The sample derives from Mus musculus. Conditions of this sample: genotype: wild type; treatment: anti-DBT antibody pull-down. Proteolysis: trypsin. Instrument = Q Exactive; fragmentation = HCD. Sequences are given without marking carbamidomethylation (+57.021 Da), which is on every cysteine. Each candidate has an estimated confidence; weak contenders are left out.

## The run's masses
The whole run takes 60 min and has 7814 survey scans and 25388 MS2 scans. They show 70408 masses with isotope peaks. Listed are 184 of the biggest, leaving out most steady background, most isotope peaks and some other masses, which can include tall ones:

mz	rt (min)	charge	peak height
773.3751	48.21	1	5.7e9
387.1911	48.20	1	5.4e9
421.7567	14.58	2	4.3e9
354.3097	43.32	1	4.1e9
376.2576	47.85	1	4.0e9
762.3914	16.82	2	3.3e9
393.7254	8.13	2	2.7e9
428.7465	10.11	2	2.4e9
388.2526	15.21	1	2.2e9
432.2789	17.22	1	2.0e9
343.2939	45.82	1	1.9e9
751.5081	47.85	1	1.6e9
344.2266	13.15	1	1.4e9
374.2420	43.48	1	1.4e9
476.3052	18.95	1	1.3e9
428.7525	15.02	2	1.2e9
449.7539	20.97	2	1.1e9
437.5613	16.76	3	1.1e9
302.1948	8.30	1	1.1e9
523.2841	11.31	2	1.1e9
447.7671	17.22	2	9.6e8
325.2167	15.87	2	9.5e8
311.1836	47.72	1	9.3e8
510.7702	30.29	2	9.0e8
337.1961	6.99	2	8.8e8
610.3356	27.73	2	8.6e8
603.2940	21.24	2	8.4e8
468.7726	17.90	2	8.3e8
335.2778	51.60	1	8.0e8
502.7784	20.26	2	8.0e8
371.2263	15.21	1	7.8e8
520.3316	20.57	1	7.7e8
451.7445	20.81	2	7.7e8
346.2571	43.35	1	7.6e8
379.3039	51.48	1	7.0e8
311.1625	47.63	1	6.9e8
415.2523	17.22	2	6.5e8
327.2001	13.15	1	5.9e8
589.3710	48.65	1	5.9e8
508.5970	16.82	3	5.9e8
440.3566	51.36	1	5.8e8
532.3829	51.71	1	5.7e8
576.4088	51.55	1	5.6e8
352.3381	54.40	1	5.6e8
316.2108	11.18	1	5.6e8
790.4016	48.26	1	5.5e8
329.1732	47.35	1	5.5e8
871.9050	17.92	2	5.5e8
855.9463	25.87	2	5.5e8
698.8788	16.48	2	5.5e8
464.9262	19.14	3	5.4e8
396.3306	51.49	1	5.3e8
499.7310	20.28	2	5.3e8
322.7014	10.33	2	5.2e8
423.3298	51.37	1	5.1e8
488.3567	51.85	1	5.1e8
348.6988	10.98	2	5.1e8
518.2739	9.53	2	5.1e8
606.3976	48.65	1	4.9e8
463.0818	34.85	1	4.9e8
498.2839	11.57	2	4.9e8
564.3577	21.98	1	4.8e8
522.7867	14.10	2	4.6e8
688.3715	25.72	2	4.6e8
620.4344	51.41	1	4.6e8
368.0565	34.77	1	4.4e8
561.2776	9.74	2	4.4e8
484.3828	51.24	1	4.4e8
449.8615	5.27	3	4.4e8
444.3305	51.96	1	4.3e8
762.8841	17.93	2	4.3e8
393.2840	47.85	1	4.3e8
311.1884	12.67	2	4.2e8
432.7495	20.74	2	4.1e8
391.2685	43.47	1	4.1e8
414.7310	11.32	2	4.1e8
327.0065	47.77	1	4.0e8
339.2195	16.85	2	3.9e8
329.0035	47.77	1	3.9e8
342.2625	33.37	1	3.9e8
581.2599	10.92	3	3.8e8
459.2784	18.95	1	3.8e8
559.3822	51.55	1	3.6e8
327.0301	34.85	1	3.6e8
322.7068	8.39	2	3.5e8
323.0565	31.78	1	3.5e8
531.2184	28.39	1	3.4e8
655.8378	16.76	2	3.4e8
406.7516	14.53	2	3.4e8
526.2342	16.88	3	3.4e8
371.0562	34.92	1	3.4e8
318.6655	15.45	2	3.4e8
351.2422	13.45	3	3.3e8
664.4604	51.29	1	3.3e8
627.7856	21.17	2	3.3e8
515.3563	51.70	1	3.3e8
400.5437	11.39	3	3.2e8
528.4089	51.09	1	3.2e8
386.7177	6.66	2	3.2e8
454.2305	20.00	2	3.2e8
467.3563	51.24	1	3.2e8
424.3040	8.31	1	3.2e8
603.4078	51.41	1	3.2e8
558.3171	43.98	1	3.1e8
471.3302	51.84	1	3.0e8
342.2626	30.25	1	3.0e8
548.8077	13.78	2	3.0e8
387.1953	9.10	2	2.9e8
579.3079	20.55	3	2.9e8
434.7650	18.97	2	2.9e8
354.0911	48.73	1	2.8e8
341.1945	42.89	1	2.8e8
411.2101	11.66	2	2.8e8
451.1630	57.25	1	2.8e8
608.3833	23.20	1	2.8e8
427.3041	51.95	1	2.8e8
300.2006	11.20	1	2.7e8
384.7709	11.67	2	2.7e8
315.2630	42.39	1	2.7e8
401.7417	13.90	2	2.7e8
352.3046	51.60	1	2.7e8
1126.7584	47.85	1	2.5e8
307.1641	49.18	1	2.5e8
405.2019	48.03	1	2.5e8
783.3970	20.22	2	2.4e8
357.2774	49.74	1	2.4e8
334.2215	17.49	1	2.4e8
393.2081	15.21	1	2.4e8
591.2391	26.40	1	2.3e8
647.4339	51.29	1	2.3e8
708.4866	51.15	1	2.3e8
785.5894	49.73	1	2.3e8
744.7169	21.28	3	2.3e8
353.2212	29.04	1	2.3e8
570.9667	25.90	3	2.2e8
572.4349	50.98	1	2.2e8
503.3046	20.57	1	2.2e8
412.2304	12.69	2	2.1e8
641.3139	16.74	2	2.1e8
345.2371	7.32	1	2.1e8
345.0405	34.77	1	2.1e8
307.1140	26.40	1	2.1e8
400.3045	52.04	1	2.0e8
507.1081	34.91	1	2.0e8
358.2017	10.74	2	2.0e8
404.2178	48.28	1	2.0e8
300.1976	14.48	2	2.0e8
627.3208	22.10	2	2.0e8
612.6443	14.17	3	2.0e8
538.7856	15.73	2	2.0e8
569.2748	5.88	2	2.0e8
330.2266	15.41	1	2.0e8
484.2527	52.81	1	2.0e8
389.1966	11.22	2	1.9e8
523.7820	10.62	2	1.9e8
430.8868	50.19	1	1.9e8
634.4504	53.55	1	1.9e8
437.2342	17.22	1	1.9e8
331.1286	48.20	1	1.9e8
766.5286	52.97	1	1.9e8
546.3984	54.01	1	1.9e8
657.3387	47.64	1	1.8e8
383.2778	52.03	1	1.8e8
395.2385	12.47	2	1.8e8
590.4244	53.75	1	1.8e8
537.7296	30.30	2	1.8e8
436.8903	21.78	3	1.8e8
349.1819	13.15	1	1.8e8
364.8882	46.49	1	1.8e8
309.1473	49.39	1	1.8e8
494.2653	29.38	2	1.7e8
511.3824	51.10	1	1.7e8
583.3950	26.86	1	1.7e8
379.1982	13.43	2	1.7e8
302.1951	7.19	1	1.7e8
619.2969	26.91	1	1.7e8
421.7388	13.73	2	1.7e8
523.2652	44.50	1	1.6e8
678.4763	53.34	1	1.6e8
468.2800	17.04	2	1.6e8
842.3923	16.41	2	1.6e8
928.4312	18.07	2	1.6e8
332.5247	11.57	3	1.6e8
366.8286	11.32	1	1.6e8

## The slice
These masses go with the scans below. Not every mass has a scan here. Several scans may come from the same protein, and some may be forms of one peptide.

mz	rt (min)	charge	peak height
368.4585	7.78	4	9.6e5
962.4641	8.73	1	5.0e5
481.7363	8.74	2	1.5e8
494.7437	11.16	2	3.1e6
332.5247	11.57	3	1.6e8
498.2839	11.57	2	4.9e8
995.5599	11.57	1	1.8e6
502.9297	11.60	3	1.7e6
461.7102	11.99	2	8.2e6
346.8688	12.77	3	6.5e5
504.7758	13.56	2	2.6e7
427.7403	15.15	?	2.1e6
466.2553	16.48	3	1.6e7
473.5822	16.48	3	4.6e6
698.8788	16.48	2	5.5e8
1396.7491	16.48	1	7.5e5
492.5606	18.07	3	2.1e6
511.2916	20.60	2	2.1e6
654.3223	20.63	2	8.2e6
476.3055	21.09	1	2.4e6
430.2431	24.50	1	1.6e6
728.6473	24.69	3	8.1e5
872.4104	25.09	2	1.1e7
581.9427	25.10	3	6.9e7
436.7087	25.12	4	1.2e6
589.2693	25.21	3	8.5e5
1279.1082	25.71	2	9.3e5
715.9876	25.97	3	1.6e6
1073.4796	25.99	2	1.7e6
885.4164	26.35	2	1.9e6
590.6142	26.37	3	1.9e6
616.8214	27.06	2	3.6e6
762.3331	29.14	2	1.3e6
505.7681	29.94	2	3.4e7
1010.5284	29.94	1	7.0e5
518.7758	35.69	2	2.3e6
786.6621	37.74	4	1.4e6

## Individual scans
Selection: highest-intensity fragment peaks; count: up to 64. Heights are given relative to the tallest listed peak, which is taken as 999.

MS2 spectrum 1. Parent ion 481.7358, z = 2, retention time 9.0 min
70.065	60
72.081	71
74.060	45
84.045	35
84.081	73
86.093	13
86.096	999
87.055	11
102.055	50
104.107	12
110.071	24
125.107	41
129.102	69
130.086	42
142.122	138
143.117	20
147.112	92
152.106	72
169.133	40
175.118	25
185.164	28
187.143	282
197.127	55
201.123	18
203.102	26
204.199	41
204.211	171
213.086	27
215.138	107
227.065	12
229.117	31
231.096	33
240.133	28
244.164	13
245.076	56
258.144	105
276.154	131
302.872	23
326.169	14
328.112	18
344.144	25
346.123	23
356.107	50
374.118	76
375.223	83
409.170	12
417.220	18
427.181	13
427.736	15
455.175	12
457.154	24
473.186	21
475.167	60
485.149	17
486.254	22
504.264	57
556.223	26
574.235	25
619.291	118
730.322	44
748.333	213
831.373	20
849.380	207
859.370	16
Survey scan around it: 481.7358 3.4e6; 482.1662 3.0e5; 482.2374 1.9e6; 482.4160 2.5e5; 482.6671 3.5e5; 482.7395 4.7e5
Interpretation: LTEDEVEK, probability 99%
From: Myosin light chain 3 (Myl3, P09542)
Fragment matches:
72.08  imm V
74.06  imm T
84.05  imm E-H2O
84.08  imm K-NH3
86.10  imm L/I
102.06  imm E
129.10  y1-H2O
130.09  y1-NH3
147.11  y1
187.14  a2
197.13  b2-H2O
201.12  internal-EV-CO
203.10  internal-TE-CO
213.09  internal-TE-H2O
215.14  b2
227.07  internal-ED-H2O
229.12  internal-EV
231.10  internal-TE
245.08  internal-ED
258.14  y2-H2O
276.15  y2
326.17  b3-H2O
328.11  internal-TED-H2O
344.14  internal-DEV
346.12  internal-TED
356.11  internal-EDE-H2O
374.12  internal-EDE
375.22  y3
473.19  internal-EDEV
475.17  internal-TEDE
486.25  y4-H2O
504.26  y4
619.29  y5
730.32  y6-H2O
748.33  y6
831.37  y7-H2O
849.38  y7

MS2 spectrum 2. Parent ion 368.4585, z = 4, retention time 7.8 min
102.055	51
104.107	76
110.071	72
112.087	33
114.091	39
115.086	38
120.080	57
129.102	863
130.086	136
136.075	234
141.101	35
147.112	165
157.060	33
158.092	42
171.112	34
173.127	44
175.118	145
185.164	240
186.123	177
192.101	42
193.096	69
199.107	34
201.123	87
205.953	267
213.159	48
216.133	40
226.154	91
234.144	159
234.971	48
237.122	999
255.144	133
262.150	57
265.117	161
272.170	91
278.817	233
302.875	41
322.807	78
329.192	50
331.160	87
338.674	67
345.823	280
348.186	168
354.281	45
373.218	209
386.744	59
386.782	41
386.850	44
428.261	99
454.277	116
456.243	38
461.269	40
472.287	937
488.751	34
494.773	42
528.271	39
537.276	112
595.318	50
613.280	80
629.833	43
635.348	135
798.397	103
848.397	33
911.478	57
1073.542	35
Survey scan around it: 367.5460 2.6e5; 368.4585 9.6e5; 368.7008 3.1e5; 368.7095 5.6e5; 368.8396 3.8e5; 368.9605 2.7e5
Interpretation: VLGKPKQ[Deamidated]EELNSK, probability 95%
From: Myosin light chain 3 (Myl3, P09542)
Fragment matches:
102.06  imm E
129.10  y1-H2O
130.09  y1-NH3
147.11  y1
185.16  a2
213.16  b2
216.13  y2-H2O
234.14  y2
331.16  y3-NH3
348.19  y3
461.27  y4
488.75  y8++
528.27  y9-H2O++
537.28  y9++
629.83  y11++
848.40  y7
1073.54  y9

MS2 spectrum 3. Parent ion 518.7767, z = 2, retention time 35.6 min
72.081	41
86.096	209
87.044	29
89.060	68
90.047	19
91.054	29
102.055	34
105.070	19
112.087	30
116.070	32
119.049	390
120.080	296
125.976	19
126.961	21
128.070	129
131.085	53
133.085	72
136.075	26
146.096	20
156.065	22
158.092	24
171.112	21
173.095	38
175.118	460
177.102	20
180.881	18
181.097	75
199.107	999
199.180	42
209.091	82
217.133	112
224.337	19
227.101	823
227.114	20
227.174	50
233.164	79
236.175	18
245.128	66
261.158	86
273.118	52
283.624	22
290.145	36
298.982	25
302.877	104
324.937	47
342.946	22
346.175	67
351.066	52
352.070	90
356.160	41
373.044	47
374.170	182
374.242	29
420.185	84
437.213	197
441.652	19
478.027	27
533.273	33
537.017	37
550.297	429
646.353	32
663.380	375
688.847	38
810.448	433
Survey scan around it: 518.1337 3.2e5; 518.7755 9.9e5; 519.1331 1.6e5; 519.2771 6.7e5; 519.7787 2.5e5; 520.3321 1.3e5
Interpretation: [Delta:H(2)C(2)]-EAFLLFDR, probability 90%
From: Myosin light chain 3 (Myl3, P09542) (or a close relative)
Fragment matches:
86.10  imm L/I
102.06  imm E
112.09  imm R-NH3
120.08  imm F
128.07  a1
156.07  b1
158.09  y1-NH3
175.12  y1
199.11  a2
199.18  internal-LL-CO
209.09  b2-H2O
227.10  b2
227.17  internal-LL
233.16  internal-FL-CO
261.16  internal-FL
273.12  y2-NH3
290.15  y2
346.18  a3
356.16  b3-H2O
374.17  b3
374.24  internal-FLL
420.19  y3-NH3
437.21  y3
533.27  y4-NH3
550.30  y4
646.35  y5-NH3
663.38  y5
810.45  y6

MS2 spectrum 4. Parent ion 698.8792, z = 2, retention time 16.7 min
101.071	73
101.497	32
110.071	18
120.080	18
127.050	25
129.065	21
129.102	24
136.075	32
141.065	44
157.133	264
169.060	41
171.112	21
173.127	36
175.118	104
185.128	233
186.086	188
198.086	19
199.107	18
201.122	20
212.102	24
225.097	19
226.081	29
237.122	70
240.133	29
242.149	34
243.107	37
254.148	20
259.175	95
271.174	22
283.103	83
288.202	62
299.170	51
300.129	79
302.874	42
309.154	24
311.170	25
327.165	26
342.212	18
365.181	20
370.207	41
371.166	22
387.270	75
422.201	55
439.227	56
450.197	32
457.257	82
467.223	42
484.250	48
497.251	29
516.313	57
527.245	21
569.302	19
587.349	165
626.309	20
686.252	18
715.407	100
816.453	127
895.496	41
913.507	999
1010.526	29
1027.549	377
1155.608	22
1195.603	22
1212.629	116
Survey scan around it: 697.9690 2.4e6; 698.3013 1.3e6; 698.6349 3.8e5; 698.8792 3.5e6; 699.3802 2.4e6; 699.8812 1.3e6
Interpretation: ALGQNPTQAEVLR, probability 99%
From: Myosin light chain 3 (Myl3, P09542)
Fragment matches:
101.07  imm Q
157.13  a2
171.11  internal-LG
175.12  y1
185.13  b2
186.09  internal-GQ
199.11  internal-PT
212.10  internal-NP
242.15  b3
243.11  internal-QN
271.17  y2-NH3
288.20  y2
299.17  internal-LGQ
300.13  internal-GQN
309.15  internal-PTQ-H2O
327.17  internal-PTQ
342.21  a4
370.21  b4
387.27  y3
457.26  y8++
467.22  b5-NH3
484.25  b5
516.31  y4
527.25  internal-PTQAE
569.30  y10-H2O++
587.35  y5
626.31  internal-PTQAEV
715.41  y6
816.45  y7
895.50  y8-H2O
913.51  y8
1010.53  y9-NH3
1027.55  y9
1155.61  y10
1195.60  y11-NH3
1212.63  y11

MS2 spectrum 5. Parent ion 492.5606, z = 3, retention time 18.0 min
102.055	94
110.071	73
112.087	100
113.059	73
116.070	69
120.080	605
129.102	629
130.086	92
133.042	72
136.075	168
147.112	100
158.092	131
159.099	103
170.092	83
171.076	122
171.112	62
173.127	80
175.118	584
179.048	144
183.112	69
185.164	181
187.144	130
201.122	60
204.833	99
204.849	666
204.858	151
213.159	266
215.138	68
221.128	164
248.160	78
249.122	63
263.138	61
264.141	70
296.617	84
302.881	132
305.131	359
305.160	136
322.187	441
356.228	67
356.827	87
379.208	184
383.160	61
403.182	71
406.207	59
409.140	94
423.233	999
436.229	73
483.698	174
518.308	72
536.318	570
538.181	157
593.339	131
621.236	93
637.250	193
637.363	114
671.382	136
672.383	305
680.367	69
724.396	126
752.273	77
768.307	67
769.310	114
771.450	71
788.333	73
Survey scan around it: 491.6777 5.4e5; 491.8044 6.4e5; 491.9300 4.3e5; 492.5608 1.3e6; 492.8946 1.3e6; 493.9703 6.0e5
Interpretation: IKNEVDSTLTFR plus an iron(III) ion in place of three protons (+52.911 Da), site not determined, probability 90%
From: Succinate dehydrogenase [ubiquinone] iron-sulfur subunit, mitochondrial (Sdhb, Q9CQA3)
Fragment matches:
112.09  imm R-NH3
120.08  imm F
158.09  y1-NH3
175.12  y1
305.16  y2-NH3
322.19  y2
356.23  b3
403.18  internal-VDST
406.21  y3-NH3
423.23  y3
518.31  y4-H2O
536.32  y4
538.18  b4
637.25  b5
637.36  y5
724.40  y6
752.27  b6

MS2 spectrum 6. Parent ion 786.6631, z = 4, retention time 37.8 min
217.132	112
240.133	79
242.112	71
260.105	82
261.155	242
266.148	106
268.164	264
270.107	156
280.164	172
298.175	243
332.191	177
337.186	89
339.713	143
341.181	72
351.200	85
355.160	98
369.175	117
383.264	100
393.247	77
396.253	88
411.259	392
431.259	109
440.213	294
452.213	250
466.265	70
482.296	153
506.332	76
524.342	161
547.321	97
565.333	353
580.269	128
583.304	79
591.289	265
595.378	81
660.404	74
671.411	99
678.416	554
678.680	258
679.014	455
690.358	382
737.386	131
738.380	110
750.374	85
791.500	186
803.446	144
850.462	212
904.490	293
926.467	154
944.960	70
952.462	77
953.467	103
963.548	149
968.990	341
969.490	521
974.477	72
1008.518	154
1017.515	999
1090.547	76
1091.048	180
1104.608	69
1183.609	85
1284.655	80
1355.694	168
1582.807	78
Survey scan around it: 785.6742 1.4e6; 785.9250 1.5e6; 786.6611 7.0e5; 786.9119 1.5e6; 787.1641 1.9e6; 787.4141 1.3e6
Interpretation: no confident match

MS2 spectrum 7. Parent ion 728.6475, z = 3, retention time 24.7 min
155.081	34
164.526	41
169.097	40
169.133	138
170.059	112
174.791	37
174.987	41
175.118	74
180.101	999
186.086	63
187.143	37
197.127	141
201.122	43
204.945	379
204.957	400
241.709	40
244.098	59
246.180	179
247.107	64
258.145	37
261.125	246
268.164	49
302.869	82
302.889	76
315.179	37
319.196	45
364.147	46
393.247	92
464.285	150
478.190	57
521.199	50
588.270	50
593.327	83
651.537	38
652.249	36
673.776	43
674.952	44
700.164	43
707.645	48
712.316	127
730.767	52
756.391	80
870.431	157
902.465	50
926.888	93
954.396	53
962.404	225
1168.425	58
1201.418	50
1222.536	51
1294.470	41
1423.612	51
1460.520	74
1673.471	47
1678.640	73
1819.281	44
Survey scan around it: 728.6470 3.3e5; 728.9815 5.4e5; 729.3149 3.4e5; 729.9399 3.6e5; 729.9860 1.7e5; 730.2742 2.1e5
Interpretation: no reliable match

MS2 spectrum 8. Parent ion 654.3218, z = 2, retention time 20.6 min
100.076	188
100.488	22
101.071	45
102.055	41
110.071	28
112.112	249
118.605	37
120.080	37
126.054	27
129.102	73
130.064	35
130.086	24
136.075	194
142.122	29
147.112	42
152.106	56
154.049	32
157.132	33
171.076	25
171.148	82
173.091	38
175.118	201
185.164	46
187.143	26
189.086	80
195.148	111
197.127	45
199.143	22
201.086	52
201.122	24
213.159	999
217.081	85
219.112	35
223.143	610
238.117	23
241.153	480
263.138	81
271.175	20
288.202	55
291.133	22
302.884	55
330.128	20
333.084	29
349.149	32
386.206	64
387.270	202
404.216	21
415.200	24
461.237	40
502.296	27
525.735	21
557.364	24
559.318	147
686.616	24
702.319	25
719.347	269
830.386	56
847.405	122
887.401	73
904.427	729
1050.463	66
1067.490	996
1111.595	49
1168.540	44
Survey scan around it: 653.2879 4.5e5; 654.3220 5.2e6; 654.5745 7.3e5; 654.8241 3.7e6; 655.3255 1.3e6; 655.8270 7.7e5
Interpretation: [Delta:H(2)C(2)]-ITYGQCGDVLR, probability 85%
From: Myosin light chain 3 (Myl3, P09542) (or a close relative)
Fragment matches:
101.07  imm Q
112.11  a1
136.08  imm Y
175.12  y1
213.16  a2
223.14  b2-H2O
241.15  b2
271.18  y2-NH3
288.20  y2
333.08  internal-CGD
349.15  internal-YGQ
386.21  b3-H2O
387.27  y3
404.22  b3
415.20  y7-H2O++
461.24  b4
502.30  y4
525.74  y9-NH3++
559.32  y5
702.32  y6-NH3
719.35  y6
830.39  y7-NH3
847.41  y7
887.40  y8-NH3
904.43  y8
1050.46  y9-NH3
1067.49  y9
1168.54  y10

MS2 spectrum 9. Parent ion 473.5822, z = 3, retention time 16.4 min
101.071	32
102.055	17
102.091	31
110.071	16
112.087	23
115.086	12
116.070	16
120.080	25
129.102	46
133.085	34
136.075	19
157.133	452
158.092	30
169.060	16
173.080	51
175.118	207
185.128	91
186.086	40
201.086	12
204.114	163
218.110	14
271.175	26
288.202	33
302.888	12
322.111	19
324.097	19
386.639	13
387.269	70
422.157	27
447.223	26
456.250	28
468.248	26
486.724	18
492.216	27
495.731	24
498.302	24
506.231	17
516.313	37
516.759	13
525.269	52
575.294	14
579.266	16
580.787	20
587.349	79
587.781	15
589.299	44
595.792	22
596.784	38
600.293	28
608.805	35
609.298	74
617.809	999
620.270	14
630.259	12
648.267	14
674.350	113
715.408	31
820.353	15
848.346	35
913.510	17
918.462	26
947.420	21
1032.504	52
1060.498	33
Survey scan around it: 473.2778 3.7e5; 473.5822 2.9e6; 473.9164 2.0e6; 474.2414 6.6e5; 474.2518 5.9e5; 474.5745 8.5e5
Interpretation: unknown

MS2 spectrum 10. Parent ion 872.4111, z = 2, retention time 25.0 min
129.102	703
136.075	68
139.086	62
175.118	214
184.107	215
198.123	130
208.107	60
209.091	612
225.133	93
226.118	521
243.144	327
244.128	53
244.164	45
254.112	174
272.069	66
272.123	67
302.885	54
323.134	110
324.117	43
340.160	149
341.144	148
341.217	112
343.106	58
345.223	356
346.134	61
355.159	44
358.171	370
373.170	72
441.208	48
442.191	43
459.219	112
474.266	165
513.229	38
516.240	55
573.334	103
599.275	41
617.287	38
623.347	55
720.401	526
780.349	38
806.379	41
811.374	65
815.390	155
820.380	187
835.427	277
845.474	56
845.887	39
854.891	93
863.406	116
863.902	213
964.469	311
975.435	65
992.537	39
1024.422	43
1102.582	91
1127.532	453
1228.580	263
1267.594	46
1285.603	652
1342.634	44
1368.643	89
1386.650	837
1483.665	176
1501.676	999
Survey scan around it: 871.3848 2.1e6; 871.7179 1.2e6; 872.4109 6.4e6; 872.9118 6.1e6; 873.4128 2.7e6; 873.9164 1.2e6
Interpretation: NKDTGTYEDFVEGLR, probability 99%
From: Myosin light chain 3 (Myl3, P09542)
Fragment matches:
136.08  imm Y
175.12  y1
225.13  b2-H2O
226.12  b2-NH3
243.14  b2
244.13  internal-KD
340.16  b3-H2O
341.14  b3-NH3
345.22  y3
358.17  b3
441.21  b4-H2O
442.19  b4-NH3
459.22  b4
474.27  y4
516.24  b5
573.33  y5
599.28  b6-H2O
617.29  b6
720.40  y6
780.35  b7
806.38  y14-H2O++
815.39  y14++
835.43  y7
863.41  precursor-H2O++
863.90  precursor-NH3++
964.47  y8
1024.42  b9
1127.53  y9
1228.58  y10
1267.59  y11-H2O
1285.60  y11
1368.64  y12-H2O
1386.65  y12
1483.67  y13-H2O
1501.68  y13

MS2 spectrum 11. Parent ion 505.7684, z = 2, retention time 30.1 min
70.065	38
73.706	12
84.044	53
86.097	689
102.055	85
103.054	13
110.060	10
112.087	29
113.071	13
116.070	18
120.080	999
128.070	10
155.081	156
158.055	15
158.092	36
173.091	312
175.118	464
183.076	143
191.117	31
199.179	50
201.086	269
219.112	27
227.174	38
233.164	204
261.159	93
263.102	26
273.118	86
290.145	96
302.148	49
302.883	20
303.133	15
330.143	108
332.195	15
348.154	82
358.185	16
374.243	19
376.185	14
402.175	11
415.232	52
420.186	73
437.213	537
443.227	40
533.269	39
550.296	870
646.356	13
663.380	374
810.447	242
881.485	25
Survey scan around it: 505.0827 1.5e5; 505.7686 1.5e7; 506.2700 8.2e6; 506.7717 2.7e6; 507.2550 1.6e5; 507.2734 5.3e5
Relative to scan 3, the neutral mass is about 26.02 Da lighter. The peaks in common include that scan's y1, y2, y3, y4, y5 and y6. Moved by the same mass: that scan's b2 to 201.09, b3 to 348.15.
Interpretation: EAFLLFDR, probability 99%
From: Myosin light chain 3 (Myl3, P09542) (or a close relative)
Fragment matches:
84.04  imm E-H2O
86.10  imm L/I
102.06  a1
112.09  imm R-NH3
120.08  imm F
158.09  y1-NH3
173.09  a2
175.12  y1
183.08  b2-H2O
191.12  internal-AF-CO
199.18  internal-LL-CO
201.09  b2
219.11  internal-AF
227.17  internal-LL
233.16  internal-FL-CO
261.16  internal-FL
263.10  internal-FD
273.12  y2-NH3
290.15  y2
330.14  b3-H2O
332.20  y5++
348.15  b3
374.24  internal-FLL
376.19  internal-LFD
420.19  y3-NH3
437.21  y3
443.23  b4-H2O
533.27  y4-NH3
550.30  y4
646.36  y5-NH3
663.38  y5
810.45  y6
881.49  y7

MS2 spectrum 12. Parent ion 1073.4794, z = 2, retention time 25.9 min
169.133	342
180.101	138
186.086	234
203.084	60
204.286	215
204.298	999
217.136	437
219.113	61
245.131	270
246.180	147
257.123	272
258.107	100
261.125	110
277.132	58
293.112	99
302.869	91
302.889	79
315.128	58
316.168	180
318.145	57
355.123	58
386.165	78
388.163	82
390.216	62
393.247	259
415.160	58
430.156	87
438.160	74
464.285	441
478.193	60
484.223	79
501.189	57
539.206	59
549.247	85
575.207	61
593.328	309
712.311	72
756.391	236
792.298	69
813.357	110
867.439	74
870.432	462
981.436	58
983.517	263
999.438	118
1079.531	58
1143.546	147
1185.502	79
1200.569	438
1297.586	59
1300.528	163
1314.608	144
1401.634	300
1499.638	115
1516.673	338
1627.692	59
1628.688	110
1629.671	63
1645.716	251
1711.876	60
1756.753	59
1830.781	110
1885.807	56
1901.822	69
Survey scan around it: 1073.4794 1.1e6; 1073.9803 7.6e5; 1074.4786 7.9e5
Interpretation: LMAGQEDSNGCINYEAFVK, probability 99%
From: Myosin light chain 3 (Myl3, P09542)
Fragment matches:
186.09  internal-GQ
203.08  internal-MA
217.14  a2
219.11  internal-AF
245.13  b2
246.18  y2
257.12  internal-AGQ
258.11  internal-QE
293.11  internal-YE
315.13  internal-GQE
316.17  b3
386.17  internal-AGQE
388.16  internal-CIN
393.25  y3
430.16  internal-GQED
464.29  y4
478.19  internal-NYEA
484.22  b5-NH3
593.33  y5
756.39  y6
870.43  y7
983.52  y8
1143.55  y9
1200.57  y10
1297.59  y11-NH3
1314.61  y11
1401.63  y12
1499.64  y13-NH3
1516.67  y13
1627.69  y14-H2O
1628.69  y14-NH3
1645.72  y14
1756.75  y15-NH3
1830.78  y16
1901.82  y17

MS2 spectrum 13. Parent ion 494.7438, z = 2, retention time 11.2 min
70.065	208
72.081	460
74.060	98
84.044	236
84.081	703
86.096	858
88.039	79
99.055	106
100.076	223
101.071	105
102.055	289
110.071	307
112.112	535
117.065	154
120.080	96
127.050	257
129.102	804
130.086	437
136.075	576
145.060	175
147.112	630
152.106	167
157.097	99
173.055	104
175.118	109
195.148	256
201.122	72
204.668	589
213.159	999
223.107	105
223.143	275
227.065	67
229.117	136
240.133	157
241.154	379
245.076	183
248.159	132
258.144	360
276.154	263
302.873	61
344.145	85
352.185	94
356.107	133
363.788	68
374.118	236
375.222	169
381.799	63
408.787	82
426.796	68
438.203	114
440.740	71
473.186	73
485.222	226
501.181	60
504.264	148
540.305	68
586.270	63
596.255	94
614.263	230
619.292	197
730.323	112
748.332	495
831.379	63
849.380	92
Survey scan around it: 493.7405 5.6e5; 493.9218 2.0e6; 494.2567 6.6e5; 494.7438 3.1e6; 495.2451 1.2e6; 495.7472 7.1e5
Compared with scan 1, the neutral mass is about 26.02 Da heavier. Recurring here: scan 1's y1, y2, y3, y4, y5, y6 and y7. Moved by the same mass: that scan's b2 to 241.15.
Interpretation: [Delta:H(2)C(2)]-LTEDEVEK, probability 85%
From: Myosin light chain 3 (Myl3, P09542)
Fragment matches:
72.08  imm V
74.06  imm T
84.04  imm E-H2O
84.08  imm K-NH3
86.10  imm L/I
88.04  imm D
102.06  imm E
112.11  a1
129.10  y1-H2O
130.09  y1-NH3
147.11  y1
201.12  internal-EV-CO
213.16  a2
223.14  b2-H2O
227.07  internal-ED-H2O
229.12  internal-EV
241.15  b2
245.08  internal-ED
258.14  y2-H2O
276.15  y2
344.15  internal-DEV
352.19  b3-H2O
356.11  internal-EDE-H2O
374.12  internal-EDE
375.22  y3
473.19  internal-EDEV
485.22  b4
504.26  y4
586.27  a5
596.26  b5-H2O
614.26  b5
619.29  y5
730.32  y6-H2O
748.33  y6
849.38  y7

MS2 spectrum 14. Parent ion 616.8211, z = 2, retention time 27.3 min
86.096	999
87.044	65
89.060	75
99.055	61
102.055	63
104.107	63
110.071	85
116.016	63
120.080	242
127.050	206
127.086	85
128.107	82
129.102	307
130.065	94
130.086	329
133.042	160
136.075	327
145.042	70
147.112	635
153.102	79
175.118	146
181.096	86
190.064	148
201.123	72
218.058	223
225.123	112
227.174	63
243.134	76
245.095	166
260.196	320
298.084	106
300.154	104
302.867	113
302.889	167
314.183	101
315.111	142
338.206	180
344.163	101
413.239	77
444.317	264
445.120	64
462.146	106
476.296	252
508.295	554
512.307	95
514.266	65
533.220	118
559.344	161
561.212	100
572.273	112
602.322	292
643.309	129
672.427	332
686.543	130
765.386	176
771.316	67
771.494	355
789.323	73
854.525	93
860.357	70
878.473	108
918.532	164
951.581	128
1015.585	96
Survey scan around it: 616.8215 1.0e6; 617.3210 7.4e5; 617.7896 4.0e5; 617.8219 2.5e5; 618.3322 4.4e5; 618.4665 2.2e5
Interpretation: CGPM[Oxidation]VLDALIK, probability 99%
From: Succinate dehydrogenase [ubiquinone] iron-sulfur subunit, mitochondrial (Sdhb, Q9CQA3)
Fragment matches:
86.10  imm L/I
129.10  y1-H2O
130.09  y1-NH3
133.04  a1
147.11  y1
190.06  a2
218.06  b2
227.17  internal-LI
245.10  internal-PM[Oxidation]
260.20  y2
300.15  internal-LDA
315.11  b3
344.16  internal-PM[Oxidation]V
413.24  internal-LDAL
444.32  y4
462.15  b4
476.30  y9-CH4SO++
508.30  y9++
533.22  a5
559.34  y5
561.21  b5
572.27  internal-PM[Oxidation]VLD
643.31  internal-PM[Oxidation]VLDA
672.43  y6
771.32  b7-H2O
771.49  y7
789.32  b7
860.36  b8
918.53  y8
951.58  y9-CH4SO
1015.59  y9

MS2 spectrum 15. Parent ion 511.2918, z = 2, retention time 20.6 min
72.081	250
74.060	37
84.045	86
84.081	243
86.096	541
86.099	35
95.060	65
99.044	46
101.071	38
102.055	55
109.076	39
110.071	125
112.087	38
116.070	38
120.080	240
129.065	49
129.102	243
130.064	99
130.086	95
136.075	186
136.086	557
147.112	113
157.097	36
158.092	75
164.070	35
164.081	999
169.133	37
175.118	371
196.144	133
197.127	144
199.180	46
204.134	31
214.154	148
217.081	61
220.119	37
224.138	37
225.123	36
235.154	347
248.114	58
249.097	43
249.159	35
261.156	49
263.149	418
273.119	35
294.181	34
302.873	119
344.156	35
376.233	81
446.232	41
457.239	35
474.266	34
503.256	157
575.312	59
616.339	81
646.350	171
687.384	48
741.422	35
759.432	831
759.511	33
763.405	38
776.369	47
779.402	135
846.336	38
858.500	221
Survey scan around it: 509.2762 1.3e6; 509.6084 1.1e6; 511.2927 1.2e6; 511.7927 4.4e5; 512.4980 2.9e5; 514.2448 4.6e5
Interpretation: [Delta:H(2)C(2)]-HVLATLGER, probability 85%
From: Myosin light chain 3 (Myl3, P09542)
Fragment matches:
72.08  imm V
74.06  imm T
84.05  imm E-H2O
86.10  imm L/I
102.06  imm E
110.07  imm H
112.09  imm R-NH3
136.09  a1
158.09  y1-NH3
164.08  b1
175.12  y1
224.14  b4++
235.15  a2
263.15  b2
344.16  y3-NH3
376.23  b3
457.24  y4-NH3
474.27  y4
575.31  y5
646.35  y6
741.42  y7-H2O
759.43  y7
858.50  y8

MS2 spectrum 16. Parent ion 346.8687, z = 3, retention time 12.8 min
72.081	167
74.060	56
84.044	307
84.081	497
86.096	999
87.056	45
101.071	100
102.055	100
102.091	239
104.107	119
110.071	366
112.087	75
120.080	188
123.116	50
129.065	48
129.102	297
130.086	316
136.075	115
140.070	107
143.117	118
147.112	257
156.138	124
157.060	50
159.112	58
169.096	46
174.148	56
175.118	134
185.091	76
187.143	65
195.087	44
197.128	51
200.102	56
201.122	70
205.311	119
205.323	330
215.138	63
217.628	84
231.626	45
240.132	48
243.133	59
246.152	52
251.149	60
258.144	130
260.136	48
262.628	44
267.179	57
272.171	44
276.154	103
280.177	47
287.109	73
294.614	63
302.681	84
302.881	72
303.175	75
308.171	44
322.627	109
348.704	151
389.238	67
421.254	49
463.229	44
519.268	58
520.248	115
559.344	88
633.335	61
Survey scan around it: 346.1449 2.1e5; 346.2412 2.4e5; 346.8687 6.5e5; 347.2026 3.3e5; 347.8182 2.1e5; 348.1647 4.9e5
Interpretation: QTIHGILEK, probability 99%
From: Fructose-2,6-bisphosphatase TIGAR (Tigar, Q8BZA9)
Fragment matches:
74.06  y1++
84.04  imm E-H2O
84.08  imm K-NH3
86.10  imm L/I
101.07  a1
102.06  imm E
110.07  imm H
129.10  y1-H2O
130.09  y1-NH3
147.11  y1
231.63  b4-H2O++
258.14  y2-H2O
260.14  b5-H2O++
276.15  y2
280.18  y5++
308.17  internal-IHG
348.70  y6++
389.24  y3
421.25  internal-IHGI
463.23  b4-NH3
519.27  b5-H2O
520.25  b5-NH3
559.34  y5
633.34  b6-NH3

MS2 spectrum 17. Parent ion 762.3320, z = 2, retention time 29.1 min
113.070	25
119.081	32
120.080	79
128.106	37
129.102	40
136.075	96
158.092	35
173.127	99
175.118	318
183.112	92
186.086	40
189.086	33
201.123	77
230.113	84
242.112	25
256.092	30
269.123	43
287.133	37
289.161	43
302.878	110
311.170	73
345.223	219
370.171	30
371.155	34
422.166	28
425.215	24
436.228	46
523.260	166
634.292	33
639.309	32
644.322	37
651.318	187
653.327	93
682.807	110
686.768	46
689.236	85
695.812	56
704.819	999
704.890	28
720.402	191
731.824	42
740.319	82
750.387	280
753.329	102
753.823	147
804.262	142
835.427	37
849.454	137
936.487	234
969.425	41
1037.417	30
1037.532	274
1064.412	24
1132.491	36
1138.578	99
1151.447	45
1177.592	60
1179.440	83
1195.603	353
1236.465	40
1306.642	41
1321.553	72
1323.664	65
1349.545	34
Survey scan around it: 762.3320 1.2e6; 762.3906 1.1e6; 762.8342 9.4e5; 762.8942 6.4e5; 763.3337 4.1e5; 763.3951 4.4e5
Interpretation: unknown

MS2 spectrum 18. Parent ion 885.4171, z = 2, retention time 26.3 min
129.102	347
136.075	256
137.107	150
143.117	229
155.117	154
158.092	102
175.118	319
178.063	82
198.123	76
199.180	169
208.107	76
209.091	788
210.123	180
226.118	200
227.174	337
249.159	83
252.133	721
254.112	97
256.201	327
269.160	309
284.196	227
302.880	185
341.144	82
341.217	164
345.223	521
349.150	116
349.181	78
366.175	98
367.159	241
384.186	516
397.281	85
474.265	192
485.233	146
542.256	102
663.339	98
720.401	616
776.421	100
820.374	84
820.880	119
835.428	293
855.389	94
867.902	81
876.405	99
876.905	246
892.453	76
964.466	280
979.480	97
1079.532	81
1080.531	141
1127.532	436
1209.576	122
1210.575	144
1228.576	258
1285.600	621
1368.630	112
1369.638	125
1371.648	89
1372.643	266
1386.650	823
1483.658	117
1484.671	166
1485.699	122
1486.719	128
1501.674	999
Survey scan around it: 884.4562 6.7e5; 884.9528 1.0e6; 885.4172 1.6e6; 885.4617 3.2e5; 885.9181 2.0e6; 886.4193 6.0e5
Against scan 10, the neutral mass is about 26.01 Da heavier. Recurring here: scan 10's y6, y7, y8, y9, y10, y11, y12 and y13. Shifted by that mass: scan 10's b2 to 269.16, b3 to 384.19, b4 to 485.23, b5 to 542.26.
Interpretation: [Delta:H(2)C(2)]-NKDTGTYEDFVEGLR, probability 85%
From: Myosin light chain 3 (Myl3, P09542)
Fragment matches:
136.08  imm Y
158.09  y1-NH3
175.12  y1
252.13  b2-NH3
269.16  b2
345.22  y3
366.18  b3-H2O
367.16  b3-NH3
384.19  b3
474.27  y4
485.23  b4
542.26  b5
720.40  y6
835.43  y7
876.41  precursor-H2O++
876.91  precursor-NH3++
964.47  y8
1127.53  y9
1210.58  y10-H2O
1228.58  y10
1285.60  y11
1368.63  y12-H2O
1369.64  y12-H2O isotope
1386.65  y12
1483.66  y13-H2O
1484.67  y13-H2O isotope
1501.67  y13

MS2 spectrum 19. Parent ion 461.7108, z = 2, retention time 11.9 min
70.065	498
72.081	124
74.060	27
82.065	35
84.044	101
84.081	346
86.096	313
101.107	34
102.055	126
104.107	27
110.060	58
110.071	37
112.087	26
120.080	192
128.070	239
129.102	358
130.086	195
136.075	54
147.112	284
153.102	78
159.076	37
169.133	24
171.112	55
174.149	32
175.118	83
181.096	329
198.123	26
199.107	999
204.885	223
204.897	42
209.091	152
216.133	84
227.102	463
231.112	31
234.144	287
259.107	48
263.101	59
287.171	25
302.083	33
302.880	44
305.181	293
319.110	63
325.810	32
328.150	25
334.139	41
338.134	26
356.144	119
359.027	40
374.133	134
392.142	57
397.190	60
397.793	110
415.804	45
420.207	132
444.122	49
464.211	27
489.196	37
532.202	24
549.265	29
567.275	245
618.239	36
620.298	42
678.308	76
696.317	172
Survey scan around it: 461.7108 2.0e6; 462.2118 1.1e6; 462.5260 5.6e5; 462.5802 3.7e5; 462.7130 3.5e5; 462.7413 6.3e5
Interpretation: [Delta:H(2)C(2)]-EAEFDASK, probability 75%
From: Myosin light chain 3 (Myl3, P09542), if the peptide is right
Fragment matches:
84.04  imm E-H2O
84.08  imm K-NH3
101.11  imm K
102.06  imm E
120.08  imm F
128.07  a1
129.10  y1-H2O
130.09  y1-NH3
147.11  y1
159.08  internal-AS
199.11  a2
209.09  b2-H2O
216.13  y2-H2O
227.10  b2
234.14  y2
263.10  internal-FD
287.17  y3-H2O
305.18  y3
328.15  a3
334.14  internal-FDA
338.13  b3-H2O
356.14  b3
374.13  internal-EFD-H2O
392.14  internal-EFD
420.21  y4
549.27  y5-H2O
567.28  y5
618.24  b5
678.31  y6-H2O
696.32  y6

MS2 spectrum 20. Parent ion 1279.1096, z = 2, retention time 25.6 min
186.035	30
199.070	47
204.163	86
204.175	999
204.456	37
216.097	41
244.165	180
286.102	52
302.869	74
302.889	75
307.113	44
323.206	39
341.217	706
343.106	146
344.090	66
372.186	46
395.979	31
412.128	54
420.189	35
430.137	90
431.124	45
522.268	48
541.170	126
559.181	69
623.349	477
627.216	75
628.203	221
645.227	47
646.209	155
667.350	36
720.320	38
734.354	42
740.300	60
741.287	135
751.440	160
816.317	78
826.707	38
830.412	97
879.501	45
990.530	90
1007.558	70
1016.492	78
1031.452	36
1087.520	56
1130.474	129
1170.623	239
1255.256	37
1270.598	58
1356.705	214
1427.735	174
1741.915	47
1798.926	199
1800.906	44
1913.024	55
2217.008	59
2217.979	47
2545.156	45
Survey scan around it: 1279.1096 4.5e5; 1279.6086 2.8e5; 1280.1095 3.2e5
Interpretation: SVSTSGYSYMHWYQQKPGQPPK picked at isotope +1, probability 90%
From: Ig kappa chain V-III region PC 6684 (P01670)
Fragment matches:
244.17  y2
323.21  y3-H2O
341.22  y3
420.19  internal-YQQ
623.35  y6
751.44  y7
879.50  y8
990.53  y9-NH3
1007.56  y9
1170.62  y10
1356.71  y11

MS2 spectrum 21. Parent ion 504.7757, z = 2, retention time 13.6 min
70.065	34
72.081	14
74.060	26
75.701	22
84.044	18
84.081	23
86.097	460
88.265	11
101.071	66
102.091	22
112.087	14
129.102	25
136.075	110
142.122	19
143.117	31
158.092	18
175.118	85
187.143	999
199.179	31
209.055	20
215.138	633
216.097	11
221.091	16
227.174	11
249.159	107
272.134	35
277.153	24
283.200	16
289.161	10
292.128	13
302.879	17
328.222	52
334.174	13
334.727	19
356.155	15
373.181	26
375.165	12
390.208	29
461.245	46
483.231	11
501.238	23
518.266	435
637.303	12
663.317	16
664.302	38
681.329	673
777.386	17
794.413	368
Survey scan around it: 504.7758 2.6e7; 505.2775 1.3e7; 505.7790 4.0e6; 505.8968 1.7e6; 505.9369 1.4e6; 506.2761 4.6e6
Interpretation: TLENTKFR, probability 60%
From: Selenocysteine-specific elongation factor (Eefsec, Q9JHW4), if the peptide is right
Fragment matches:
74.06  a1
84.04  imm E-H2O
84.08  imm K-NH3
86.10  imm L/I
112.09  imm R-NH3
158.09  y1-NH3
175.12  y1
187.14  a2
215.14  b2
216.10  internal-NT
777.39  y6-NH3
794.41  y6

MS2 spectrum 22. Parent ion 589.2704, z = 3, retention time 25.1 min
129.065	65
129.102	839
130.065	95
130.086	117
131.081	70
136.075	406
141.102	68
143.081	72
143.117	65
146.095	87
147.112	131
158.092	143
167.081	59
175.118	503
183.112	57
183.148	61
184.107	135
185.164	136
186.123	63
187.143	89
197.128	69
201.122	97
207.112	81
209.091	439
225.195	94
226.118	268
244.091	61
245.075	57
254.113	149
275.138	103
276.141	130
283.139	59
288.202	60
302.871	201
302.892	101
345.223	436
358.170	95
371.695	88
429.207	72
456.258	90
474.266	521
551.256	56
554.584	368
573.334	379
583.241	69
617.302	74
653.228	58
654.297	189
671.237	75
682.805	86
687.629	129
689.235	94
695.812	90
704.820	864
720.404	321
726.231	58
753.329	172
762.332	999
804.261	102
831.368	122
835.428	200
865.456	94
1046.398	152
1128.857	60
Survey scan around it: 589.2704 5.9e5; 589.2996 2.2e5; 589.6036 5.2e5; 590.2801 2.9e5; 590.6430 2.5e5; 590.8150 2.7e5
Relative to scan 10, this peptide measures about 21.98 Da heavier. The peaks in common include scan 10's b3, y1, y3, y4, y5, y6 and y7. Moved by the same mass: scan 10's b9 to 1046.40.
Interpretation: NKDTGTYEDFVEGLR, carrying a sodium ion in place of a proton (+21.982 Da) at an undetermined site, probability 90%
From: Myosin light chain 3 (Myl3, P09542)
Fragment matches:
136.08  imm Y
158.09  y1-NH3
175.12  y1
226.12  b2-NH3
288.20  y2
345.22  y3
358.17  b3
456.26  y4-H2O
474.27  y4
551.26  y14+++
573.33  y5
654.30  y11++
695.81  y12-H2O++
704.82  y12++
720.40  y6
753.33  y13-H2O++
762.33  y13++
835.43  y7
1046.40  b9

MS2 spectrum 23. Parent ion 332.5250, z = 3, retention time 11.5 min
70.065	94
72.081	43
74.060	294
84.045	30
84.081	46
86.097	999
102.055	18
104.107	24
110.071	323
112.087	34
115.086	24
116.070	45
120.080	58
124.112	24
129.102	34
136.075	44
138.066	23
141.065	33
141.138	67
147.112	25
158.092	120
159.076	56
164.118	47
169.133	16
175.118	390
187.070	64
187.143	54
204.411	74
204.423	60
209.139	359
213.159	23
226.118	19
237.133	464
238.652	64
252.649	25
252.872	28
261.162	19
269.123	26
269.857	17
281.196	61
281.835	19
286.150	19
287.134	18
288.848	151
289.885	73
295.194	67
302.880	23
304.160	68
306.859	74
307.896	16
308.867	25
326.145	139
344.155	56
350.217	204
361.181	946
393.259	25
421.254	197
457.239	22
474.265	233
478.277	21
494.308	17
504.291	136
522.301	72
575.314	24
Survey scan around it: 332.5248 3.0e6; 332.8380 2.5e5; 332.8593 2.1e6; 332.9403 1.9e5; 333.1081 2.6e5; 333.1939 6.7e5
Relative to scan 15, this peptide measures about 26.02 Da lighter. Shared peaks include scan 15's y1, y4 and y5. Shifted by that mass: that scan's b2 to 237.13, b3 to 350.22.
Interpretation: HVLATLGER, probability 99%
From: Myosin light chain 3 (Myl3, P09542)
Fragment matches:
72.08  imm V
74.06  imm T
84.05  imm E-H2O
86.10  imm L/I
102.06  imm E
110.07  imm H
112.09  imm R-NH3
158.09  y1-NH3
159.08  internal-GE-CO
175.12  y1
187.07  internal-GE
209.14  a2
213.16  internal-VL
237.13  b2
252.65  b5-H2O++
286.15  y2-H2O
287.13  y2-NH3
304.16  y2
344.16  y3-NH3
350.22  b3
361.18  y3
393.26  a4
421.25  b4
457.24  y4-NH3
474.27  y4
494.31  a5
504.29  b5-H2O
522.30  b5
575.31  y5

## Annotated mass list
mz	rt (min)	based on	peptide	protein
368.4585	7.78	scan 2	VLGKPKQ[Deamidated]EELNSK	Myl3
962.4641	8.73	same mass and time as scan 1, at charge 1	LTEDEVEK	Myl3
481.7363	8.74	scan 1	LTEDEVEK	Myl3
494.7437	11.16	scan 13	[Delta:H(2)C(2)]-LTEDEVEK	Myl3
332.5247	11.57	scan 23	HVLATLGER	Myl3
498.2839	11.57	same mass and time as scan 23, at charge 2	HVLATLGER	Myl3
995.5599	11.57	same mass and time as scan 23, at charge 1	HVLATLGER	Myl3
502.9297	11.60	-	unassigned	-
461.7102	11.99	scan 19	[Delta:H(2)C(2)]-EAEFDASK (uncertain)	Myl3, if the peptide is right
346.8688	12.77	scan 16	QTIHGILEK	Tigar
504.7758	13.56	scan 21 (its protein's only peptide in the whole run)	TLENTKFR (uncertain)	Eefsec, if the peptide is right (rests on one peptide)
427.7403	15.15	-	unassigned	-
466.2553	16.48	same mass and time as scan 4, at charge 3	ALGQNPTQAEVLR	Myl3
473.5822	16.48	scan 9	unassigned	-
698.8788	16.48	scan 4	ALGQNPTQAEVLR	Myl3
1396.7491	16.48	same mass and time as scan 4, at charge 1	ALGQNPTQAEVLR	Myl3
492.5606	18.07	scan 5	IKNEVDSTLTFR plus an iron(III) ion in place of three protons (+52.911 Da), site not determined	Sdhb
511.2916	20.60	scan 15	[Delta:H(2)C(2)]-HVLATLGER	Myl3
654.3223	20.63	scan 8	[Delta:H(2)C(2)]-ITYGQCGDVLR	Myl3 (or a close relative)
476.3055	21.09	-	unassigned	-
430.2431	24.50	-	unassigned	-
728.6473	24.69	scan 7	unassigned	-
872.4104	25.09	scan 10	NKDTGTYEDFVEGLR	Myl3
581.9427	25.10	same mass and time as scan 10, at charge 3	NKDTGTYEDFVEGLR	Myl3
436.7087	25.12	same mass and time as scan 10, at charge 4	NKDTGTYEDFVEGLR	Myl3
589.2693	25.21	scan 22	NKDTGTYEDFVEGLR plus a sodium ion in place of a proton (+21.982 Da), site not determined	Myl3
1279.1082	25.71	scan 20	SVSTSGYSYMHWYQQKPGQPPK picked at isotope +1	Ig kappa chain V-III region PC 6684 (P01670)
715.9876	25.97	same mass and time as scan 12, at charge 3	LMAGQEDSNGCINYEAFVK	Myl3
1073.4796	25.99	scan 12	LMAGQEDSNGCINYEAFVK	Myl3
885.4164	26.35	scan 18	[Delta:H(2)C(2)]-NKDTGTYEDFVEGLR	Myl3
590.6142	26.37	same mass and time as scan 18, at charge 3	[Delta:H(2)C(2)]-NKDTGTYEDFVEGLR	Myl3
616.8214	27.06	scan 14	CGPM[Oxidation]VLDALIK	Sdhb
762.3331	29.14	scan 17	unassigned	-
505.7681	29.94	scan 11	EAFLLFDR	Myl3 (or a close relative)
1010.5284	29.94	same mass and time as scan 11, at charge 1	EAFLLFDR	Myl3 (or a close relative)
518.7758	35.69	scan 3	[Delta:H(2)C(2)]-EAFLLFDR	Myl3 (or a close relative)
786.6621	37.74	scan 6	unassigned	-

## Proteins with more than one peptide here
- Scans 1, 2, 3, 4, 8, 10, 11, 12, 13, 15, 18, 22 and 23: 8 peptides of Myosin light chain 3 (Myl3, P09542). These scans cover residues 65-72, 80-116, 133-147 and 164-199 of its 204 residues. 2 of the peptides could also come from a close relative. Scan 19 may belong here too.
- Scans 5 and 14: 2 peptides of Succinate dehydrogenase [ubiquinone] iron-sulfur subunit, mitochondrial (Sdhb, Q9CQA3). These scans cover residues 70-92 of its 282 residues.